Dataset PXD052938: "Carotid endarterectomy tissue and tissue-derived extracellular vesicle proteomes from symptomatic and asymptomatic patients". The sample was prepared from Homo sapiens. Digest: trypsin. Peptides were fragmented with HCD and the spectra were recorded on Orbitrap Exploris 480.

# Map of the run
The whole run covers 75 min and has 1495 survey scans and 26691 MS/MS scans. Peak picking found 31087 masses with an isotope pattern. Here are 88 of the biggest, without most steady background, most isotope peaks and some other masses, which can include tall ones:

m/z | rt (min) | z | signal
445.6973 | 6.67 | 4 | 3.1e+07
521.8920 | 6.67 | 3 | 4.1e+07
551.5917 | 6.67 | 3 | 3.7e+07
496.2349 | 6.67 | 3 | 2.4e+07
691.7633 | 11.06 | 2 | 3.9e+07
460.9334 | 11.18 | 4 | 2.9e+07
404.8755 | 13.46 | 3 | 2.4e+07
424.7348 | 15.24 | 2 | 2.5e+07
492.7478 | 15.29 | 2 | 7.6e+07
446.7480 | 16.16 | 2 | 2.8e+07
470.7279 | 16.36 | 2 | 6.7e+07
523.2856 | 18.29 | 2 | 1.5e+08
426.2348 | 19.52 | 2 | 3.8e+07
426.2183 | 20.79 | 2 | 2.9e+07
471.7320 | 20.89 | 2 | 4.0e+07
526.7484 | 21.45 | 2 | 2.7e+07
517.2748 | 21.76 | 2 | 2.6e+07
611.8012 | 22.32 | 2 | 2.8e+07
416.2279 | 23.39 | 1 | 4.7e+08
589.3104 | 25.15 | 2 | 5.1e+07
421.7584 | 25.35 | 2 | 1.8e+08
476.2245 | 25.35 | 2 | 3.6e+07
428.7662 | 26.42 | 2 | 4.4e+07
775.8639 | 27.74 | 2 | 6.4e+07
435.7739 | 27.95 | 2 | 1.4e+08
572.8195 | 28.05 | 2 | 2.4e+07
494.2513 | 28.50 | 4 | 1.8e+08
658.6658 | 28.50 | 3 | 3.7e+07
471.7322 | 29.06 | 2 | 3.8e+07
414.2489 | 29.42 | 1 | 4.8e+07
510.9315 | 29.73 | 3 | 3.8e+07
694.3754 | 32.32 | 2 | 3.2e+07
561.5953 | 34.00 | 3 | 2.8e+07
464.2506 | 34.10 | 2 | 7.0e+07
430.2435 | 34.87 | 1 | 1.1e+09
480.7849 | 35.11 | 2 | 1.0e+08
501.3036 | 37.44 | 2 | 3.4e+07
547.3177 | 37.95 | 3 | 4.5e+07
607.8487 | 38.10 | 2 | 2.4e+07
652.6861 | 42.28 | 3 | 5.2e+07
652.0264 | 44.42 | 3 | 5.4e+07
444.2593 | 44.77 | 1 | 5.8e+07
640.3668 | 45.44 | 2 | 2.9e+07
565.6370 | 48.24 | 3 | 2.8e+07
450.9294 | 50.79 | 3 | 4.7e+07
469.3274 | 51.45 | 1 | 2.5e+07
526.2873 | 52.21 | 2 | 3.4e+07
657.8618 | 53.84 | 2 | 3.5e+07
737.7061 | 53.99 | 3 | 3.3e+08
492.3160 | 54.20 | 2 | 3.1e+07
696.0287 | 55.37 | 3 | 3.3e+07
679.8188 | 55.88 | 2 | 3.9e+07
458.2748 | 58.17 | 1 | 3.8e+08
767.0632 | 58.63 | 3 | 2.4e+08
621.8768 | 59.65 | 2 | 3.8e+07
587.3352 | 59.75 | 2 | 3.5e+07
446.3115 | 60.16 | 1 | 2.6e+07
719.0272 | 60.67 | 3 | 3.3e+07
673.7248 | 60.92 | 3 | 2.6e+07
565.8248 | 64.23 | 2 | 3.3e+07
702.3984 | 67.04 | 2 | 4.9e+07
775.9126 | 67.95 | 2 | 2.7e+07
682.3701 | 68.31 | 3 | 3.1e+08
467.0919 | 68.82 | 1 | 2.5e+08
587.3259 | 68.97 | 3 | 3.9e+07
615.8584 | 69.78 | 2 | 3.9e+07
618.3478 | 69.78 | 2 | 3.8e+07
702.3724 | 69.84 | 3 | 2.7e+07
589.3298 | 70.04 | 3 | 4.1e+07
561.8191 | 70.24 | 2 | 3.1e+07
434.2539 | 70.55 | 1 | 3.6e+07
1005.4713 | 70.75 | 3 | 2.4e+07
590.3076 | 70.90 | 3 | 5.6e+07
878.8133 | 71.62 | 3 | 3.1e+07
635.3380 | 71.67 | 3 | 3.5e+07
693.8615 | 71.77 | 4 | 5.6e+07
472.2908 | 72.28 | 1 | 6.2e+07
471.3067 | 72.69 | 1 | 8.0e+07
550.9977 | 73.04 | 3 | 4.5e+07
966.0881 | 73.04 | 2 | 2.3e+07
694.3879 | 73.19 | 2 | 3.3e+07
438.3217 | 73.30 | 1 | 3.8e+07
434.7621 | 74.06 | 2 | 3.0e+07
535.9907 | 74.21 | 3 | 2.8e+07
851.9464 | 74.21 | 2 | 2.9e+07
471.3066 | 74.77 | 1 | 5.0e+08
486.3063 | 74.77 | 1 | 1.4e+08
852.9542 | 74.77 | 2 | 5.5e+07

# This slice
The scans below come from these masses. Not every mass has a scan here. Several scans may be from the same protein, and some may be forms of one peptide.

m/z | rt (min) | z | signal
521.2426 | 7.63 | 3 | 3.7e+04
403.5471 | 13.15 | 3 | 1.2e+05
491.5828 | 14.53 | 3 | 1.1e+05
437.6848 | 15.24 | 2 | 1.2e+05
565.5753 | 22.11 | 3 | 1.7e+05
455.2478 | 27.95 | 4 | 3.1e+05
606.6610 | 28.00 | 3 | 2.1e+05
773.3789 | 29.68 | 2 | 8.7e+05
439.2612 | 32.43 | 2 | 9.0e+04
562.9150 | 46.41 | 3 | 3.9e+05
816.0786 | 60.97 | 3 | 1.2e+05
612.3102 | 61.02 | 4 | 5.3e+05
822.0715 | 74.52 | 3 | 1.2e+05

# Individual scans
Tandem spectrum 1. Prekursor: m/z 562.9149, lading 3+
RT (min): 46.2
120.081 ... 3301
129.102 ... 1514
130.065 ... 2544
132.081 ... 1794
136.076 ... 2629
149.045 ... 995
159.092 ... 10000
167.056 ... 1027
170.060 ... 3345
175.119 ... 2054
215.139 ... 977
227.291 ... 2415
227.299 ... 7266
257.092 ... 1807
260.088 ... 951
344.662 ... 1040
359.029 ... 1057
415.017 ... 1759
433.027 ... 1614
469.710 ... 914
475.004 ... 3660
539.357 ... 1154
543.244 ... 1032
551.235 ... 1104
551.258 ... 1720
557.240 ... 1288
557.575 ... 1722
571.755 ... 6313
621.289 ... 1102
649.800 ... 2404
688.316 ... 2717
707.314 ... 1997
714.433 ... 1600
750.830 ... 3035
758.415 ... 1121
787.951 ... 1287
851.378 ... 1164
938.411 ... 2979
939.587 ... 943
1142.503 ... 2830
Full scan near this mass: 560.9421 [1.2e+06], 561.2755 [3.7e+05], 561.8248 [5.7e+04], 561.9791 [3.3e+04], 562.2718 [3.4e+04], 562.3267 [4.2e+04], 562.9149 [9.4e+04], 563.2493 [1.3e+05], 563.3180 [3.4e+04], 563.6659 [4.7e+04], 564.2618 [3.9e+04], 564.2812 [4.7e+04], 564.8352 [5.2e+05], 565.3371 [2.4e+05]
Labelled peaks:
- 159.092: immonium W
- 571.755: y(9) 2+
- 120.081: immonium F
- 750.830: y(13) 2+
- 938.411: y(7)
- 1142.503: y(9)
- 688.316: y(5)
- 136.076: immonium Y
- 649.800: y(11) 2+
- 175.119: y(1)
- 707.314: y(12) 2+
- 557.575: parent-NH3 3+ M+1
- 551.258: y(4)
- 557.240: parent-NH3 3+
- 851.378: y(6)
- 621.289: y(10) 2+
- 344.662: y(5) 2+
- 543.244: y(8) 2+
- 260.088: int SDG
- 469.710: y(7) 2+
Peptide: WSDGVGFSYHNFDR
Probability correct: 99%

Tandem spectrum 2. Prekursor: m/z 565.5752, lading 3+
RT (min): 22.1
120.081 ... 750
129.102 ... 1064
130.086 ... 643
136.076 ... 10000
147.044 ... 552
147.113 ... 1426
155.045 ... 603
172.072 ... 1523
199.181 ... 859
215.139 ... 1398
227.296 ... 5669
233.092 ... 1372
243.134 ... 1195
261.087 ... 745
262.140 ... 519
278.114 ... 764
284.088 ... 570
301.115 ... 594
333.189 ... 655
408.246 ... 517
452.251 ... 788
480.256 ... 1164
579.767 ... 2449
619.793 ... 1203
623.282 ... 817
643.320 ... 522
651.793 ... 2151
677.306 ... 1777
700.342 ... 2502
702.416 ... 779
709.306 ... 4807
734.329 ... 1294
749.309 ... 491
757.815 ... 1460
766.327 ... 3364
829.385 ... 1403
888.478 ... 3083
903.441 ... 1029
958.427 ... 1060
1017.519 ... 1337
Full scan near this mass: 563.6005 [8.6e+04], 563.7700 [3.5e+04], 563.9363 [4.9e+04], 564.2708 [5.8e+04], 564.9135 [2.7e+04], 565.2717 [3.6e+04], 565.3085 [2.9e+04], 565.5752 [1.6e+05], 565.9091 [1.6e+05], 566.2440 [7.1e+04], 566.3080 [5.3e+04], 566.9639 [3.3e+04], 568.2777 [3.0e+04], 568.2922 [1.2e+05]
Labelled peaks:
- 136.076: immonium Y
- 709.306: y(12) 2+
- 766.327: y(13) 2+
- 579.767: y(9) 2+
- 651.793: y(11) 2+
- 677.306: y(12)-CH4SO 2+
- 757.815: y(13)-NH3 2+
- 147.113: y(1)
- 734.329: y(13)-CH4SO 2+
- 619.793: y(11)-CH4SO 2+
- 129.102: y(1)-H2O
- 623.282: y(10) 2+
- 278.114: b(2)
- 120.081: immonium F
- 261.087: b(2)-NH3
- 130.086: y(1)-NH3
- 262.140: y(2)
Peptide: YNDGSPGREFYM(+15.99)DK
Probability correct: 99%

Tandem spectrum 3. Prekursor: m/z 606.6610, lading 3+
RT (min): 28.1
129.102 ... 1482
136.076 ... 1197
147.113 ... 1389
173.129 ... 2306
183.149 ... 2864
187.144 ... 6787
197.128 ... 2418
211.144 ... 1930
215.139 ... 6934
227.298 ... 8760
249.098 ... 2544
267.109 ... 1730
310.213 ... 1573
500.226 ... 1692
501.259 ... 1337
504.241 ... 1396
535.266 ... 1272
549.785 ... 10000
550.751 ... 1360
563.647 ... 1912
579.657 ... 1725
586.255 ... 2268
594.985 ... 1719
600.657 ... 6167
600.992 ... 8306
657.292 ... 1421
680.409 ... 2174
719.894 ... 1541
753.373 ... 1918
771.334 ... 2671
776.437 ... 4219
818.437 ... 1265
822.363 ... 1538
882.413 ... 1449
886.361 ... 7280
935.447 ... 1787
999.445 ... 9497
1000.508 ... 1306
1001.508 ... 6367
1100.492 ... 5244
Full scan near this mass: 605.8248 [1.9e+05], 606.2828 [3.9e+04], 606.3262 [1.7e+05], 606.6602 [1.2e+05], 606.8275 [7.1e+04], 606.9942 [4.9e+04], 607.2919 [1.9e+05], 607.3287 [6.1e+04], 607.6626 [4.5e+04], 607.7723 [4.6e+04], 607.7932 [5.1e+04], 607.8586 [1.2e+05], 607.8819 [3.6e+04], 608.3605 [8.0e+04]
Labelled peaks:
- 600.992: parent-H2O 3+ M+1
- 600.657: parent-H2O 3+
- 776.437: y(13) 2+
- 249.098: b(2)-H2O
- 680.409: y(6)
- 563.647: y(14) 3+
- 267.109: b(2)
- 719.894: y(12) 2+
- 129.102: y(1)-H2O
- 504.241: b(8)-H2O 2+
- 147.113: y(1)
Peptide: EHLDRLM(+15.99)NLPLHSVK
Probability correct: 90%

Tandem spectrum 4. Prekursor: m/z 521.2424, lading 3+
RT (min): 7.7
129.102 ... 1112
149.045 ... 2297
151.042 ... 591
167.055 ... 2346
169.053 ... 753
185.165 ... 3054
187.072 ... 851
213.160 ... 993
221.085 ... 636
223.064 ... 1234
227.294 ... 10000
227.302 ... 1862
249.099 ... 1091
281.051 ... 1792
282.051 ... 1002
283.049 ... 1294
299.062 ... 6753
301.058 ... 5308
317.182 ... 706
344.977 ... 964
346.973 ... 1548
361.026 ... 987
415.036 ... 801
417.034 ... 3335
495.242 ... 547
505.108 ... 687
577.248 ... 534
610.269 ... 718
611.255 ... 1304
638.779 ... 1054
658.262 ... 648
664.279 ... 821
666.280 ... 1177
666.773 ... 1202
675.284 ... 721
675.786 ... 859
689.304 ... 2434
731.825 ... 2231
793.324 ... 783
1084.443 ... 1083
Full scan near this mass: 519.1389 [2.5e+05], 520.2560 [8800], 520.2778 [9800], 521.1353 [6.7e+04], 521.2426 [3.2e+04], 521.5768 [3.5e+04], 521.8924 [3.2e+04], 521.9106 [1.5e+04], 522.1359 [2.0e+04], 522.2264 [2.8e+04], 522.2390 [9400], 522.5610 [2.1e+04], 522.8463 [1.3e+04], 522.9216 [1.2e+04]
Labelled peaks:
- 185.165: a(2)
- 731.825: y(12) 2+
- 611.255: y(10) 2+
- 666.773: y(11)-NH3 2+
- 666.280: y(11)-H2O 2+
- 1084.443: y(9)
- 213.160: b(2)
- 675.786: y(11) 2+ M+1
- 664.279: y(6)
- 793.324: y(7)
- 675.284: y(11) 2+
- 577.248: y(5)
Peptide: VLQHYQESDKGEE
Probability correct: 99%

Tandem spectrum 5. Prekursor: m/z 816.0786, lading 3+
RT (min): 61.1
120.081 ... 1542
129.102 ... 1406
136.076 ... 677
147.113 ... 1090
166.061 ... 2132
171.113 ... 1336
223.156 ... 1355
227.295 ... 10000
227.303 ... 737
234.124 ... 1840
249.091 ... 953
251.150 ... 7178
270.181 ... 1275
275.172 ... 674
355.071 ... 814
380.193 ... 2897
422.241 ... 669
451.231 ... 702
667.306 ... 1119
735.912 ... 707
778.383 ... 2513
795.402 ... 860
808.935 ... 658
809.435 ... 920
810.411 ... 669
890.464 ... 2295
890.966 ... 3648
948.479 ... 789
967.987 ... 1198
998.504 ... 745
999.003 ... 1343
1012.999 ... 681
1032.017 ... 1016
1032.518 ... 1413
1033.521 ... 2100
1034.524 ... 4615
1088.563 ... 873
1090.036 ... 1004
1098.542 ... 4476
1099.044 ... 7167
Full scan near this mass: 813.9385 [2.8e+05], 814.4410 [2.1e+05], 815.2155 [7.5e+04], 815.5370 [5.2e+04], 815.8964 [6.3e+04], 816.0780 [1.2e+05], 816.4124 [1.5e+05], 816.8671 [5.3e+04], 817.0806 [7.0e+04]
Labelled peaks:
- 251.150: b(2)
- 1099.044: y(18) 2+ M+1
- 1098.542: y(18) 2+
- 890.966: y(14) 2+ M+1
- 380.193: b(3)
- 778.383: y(6)-NH3
- 890.464: y(14) 2+
- 120.081: immonium F
- 129.102: y(1)-H2O
- 223.156: a(2)
- 999.003: y(16) 2+ M+1
- 667.306: b(6)
- 147.113: y(1)
- 1090.036: y(18)-NH3 2+
- 809.435: y(13) 2+ M+1
- 795.402: y(6)
- 948.479: b(16) 2+
- 998.504: y(16) 2+
- 451.231: b(4)
- 1012.999: b(17) 2+
- 136.076: immonium Y
- 275.172: y(2)
- 422.241: y(3)
- 810.411: parent-NH3 3+
- 808.935: y(13) 2+
Peptide: LHEATDYPWRPALTPFEFQK
Probability correct: 99%

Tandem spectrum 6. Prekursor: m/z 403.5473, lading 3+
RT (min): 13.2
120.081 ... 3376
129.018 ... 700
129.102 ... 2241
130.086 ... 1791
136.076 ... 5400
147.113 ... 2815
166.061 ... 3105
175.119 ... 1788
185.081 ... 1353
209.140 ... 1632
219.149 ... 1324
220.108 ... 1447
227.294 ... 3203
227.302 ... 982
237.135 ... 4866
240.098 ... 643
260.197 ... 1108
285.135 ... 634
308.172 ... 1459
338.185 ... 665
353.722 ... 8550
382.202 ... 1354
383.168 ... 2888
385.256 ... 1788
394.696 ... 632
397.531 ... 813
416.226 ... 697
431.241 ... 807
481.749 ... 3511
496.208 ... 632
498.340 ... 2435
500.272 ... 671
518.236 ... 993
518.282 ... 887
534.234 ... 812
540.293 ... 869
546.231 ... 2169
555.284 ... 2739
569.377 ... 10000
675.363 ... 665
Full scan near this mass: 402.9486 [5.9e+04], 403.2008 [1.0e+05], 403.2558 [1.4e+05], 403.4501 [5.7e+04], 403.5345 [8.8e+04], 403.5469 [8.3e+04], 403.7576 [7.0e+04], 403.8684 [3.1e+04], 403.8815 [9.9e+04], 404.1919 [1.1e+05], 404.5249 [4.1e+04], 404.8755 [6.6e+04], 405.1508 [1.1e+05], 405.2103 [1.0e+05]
Labelled peaks:
- 481.749: y(8) 2+
- 120.081: immonium F
- 147.113: y(1)
- 555.284: y(9) 2+
- 129.102: y(1)-H2O
- 130.086: y(1)-NH3
- 219.149: a(2)
Peptide: VFSSERLQDK
Probability correct: 90%
Probably mixed in: VHAIPLR (2+, m/z 403.26): y(1) 175.119, b(2) 237.135, b(3) 308.172, y(3) 385.256, y(4) 498.340, y(5) 569.377

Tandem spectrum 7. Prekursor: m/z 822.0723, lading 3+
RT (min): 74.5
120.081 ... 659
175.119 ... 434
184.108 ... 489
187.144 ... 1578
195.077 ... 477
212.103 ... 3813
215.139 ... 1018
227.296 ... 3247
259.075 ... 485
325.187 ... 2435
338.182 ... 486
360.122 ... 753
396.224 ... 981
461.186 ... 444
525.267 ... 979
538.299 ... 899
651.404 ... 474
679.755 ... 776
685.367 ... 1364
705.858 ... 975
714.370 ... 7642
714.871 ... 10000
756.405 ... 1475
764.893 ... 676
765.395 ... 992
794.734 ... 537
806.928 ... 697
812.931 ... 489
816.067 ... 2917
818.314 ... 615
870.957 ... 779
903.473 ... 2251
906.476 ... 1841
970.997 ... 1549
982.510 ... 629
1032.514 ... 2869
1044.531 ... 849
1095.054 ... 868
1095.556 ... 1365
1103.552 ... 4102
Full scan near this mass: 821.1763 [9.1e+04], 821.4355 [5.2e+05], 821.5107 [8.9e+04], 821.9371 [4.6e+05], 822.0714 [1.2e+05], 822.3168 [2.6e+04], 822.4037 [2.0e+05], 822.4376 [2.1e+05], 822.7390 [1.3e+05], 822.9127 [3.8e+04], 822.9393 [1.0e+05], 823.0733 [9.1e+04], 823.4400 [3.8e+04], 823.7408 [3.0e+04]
Labelled peaks:
- 212.103: b(2)-CH4SO
- 816.067: parent-H2O 3+
- 906.476: y(15) 2+
- 970.997: y(16) 2+
- 1095.556: y(18) 2+ M+1
- 1095.054: y(18) 2+
- 1044.531: y(17) 2+
- 870.957: y(14) 2+
- 360.122: b(3)-NH3
- 806.928: y(13) 2+
- 120.081: immonium F
- 982.510: y(7)
- 259.075: b(2)-NH3
Peptide: QM(+15.99)TFEAQAFLEAVQFFRQEK
Probability correct: 90%
Probably mixed in: ITPNLAEFAFSLYR (2+, m/z 821.44): y(1) 175.119, b(2) 215.139, y(2) 338.182, y(4) 538.299, y(5) 685.367, y(6) 756.405, y(7) 903.473, y(8) 1032.514, y(9) 1103.552

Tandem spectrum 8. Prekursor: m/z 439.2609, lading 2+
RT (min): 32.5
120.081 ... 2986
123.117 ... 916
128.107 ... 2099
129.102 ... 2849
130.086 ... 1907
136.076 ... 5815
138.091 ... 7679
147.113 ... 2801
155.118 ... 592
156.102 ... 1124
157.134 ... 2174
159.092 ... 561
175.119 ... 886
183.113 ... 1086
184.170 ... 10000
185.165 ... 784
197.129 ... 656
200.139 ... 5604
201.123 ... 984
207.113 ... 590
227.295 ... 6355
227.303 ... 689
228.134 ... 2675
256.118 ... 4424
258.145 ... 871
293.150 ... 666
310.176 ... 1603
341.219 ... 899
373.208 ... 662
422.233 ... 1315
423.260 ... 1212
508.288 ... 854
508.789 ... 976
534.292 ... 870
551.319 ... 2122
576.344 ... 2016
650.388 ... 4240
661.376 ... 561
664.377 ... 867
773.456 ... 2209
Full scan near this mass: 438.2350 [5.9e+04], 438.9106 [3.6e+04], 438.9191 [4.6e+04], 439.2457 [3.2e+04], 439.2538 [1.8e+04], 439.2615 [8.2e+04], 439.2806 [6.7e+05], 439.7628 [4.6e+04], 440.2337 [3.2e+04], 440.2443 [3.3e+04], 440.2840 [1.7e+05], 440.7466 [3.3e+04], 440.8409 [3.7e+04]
Labelled peaks:
- 136.076: immonium Y
- 200.139: a(2)
- 650.388: y(5)
- 129.102: y(1)-H2O
- 147.113: y(1)
- 228.134: b(2)
- 551.319: y(4)
- 130.086: y(1)-NH3
- 310.176: y(2)
- 423.260: y(3)
- 341.219: int LVQ
- 534.292: y(4)-NH3
- 293.150: y(2)-NH3
Peptide: NLVQLYK
Probability correct: 99%

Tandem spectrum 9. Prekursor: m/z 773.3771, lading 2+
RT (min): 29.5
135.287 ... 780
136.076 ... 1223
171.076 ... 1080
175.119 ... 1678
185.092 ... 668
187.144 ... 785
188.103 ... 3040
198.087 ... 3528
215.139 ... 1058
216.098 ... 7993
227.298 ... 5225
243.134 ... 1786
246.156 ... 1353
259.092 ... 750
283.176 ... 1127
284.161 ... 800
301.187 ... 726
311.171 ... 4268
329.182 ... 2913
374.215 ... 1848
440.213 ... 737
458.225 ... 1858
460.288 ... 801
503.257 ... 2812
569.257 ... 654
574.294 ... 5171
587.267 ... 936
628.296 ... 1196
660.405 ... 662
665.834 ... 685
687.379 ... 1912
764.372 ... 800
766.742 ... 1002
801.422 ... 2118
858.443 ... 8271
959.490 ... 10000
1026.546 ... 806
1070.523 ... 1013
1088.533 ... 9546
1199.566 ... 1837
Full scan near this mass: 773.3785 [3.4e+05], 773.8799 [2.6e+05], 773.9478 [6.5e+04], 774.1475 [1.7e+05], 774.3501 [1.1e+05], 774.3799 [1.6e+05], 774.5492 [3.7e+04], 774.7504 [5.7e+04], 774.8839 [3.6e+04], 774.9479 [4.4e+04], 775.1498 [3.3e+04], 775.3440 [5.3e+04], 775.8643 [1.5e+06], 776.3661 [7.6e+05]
Labelled peaks:
- 959.490: y(9)
- 1088.533: y(10)
- 858.443: y(8)
- 216.098: b(2)
- 574.294: y(5)
- 311.171: b(3)-H2O
- 198.087: b(2)-H2O
- 188.103: a(2)
- 329.182: b(3)
- 503.257: y(4)
- 801.422: y(7)
- 687.379: y(6)
- 458.225: b(4)
- 374.215: y(3)
- 1199.566: y(11)-H2O
- 243.134: int IE
- 175.119: y(1)
- 246.156: y(2)
- 215.139: int TI
- 1070.523: y(10)-H2O
- 587.267: b(5)
- 764.372: parent-H2O 2+
- 187.144: int TI-CO
- 259.092: int EE
- 440.213: b(4)-H2O
- 301.187: a(3)
- 665.834: y(12) 2+
- 569.257: b(5)-H2O
Peptide: NTIEETGNLAEQAR
Probability correct: 99%

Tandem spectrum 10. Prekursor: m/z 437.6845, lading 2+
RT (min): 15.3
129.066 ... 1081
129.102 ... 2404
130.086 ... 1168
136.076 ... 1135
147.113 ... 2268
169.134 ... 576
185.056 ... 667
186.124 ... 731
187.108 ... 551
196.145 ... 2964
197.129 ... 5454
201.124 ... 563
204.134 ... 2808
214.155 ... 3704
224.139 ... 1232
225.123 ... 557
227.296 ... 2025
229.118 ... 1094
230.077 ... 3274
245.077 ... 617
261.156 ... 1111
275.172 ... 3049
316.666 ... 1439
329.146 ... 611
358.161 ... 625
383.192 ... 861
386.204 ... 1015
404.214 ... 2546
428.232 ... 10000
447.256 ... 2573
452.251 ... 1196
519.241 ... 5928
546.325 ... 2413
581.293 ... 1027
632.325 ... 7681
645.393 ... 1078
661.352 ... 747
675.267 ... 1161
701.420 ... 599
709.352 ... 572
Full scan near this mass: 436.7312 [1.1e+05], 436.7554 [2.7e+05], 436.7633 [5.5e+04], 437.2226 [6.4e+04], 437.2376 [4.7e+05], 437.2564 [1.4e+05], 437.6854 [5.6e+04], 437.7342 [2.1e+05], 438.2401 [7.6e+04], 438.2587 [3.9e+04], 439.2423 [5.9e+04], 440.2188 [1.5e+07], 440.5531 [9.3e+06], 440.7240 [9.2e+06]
Labelled peaks: none
Peptide: unassigned

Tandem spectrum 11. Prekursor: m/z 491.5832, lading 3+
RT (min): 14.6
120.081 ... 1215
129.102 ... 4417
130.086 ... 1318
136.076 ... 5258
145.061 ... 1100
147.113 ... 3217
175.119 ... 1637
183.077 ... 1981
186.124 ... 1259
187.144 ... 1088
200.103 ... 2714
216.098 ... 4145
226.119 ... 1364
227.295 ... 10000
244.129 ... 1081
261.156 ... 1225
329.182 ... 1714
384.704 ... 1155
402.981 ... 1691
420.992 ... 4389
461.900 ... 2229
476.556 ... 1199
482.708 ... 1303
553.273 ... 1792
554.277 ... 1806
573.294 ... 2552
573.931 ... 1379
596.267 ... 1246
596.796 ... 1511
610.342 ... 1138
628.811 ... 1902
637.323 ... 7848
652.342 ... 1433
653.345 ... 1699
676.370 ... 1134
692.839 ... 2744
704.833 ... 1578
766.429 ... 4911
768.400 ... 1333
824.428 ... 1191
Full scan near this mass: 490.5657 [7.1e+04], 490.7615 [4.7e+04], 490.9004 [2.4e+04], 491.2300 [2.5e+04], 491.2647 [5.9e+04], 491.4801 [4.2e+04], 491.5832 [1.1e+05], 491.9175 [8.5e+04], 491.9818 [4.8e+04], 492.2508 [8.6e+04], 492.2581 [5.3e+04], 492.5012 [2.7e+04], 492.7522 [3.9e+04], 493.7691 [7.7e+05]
Labelled peaks:
- 637.323: y(10) 2+
- 129.102: y(1)-H2O
- 147.113: y(1)
- 692.839: y(11)-NH3 2+
- 200.103: b(2)
- 573.294: y(9) 2+
- 183.077: b(2)-NH3
- 628.811: y(10)-NH3 2+
- 130.086: y(1)-NH3
- 261.156: y(2)
- 244.129: y(2)-NH3
Peptide: AQQEERLDEINK
Probability correct: 90%

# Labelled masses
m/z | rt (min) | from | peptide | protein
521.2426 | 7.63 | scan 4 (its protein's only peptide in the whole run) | VLQHYQESDKGEE | MTCH2 (rests on one peptide)
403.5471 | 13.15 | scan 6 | VFSSERLQDK | MRC2
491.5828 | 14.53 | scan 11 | AQQEERLDEINK | AIF1
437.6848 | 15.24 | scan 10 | unlabelled | -
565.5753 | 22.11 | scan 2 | YNDGSPGREFYM(+15.99)DK | SLC44A1
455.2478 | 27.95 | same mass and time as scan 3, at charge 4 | EHLDRLM(+15.99)NLPLHSVK | NIBAN1
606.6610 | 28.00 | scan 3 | EHLDRLM(+15.99)NLPLHSVK | NIBAN1
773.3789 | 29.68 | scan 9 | NTIEETGNLAEQAR | LAMC1
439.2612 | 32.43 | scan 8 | NLVQLYK | NAALADL2
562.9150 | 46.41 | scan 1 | WSDGVGFSYHNFDR | MRC2
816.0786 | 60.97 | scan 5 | LHEATDYPWRPALTPFEFQK | LAMC1
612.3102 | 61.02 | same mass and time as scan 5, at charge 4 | LHEATDYPWRPALTPFEFQK | LAMC1
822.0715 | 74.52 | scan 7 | QM(+15.99)TFEAQAFLEAVQFFRQEK | NIBAN1

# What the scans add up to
- Scans 1 and 6: 2 peptides of C-type mannose receptor 2 (MRC2, Q9UBG0). These scans cover residues 685-694 and 761-774 of its 1479 residues.
- Scans 3 and 7: 2 peptides of Protein Niban 1 (NIBAN1, Q9BZQ8). These scans cover residues 205-224 and 391-405 of its 928 residues.
- Scans 5 and 9: 2 peptides of Laminin subunit gamma-1 (LAMC1, P11047). These scans cover residues 627-646 and 1122-1135 of its 1609 residues.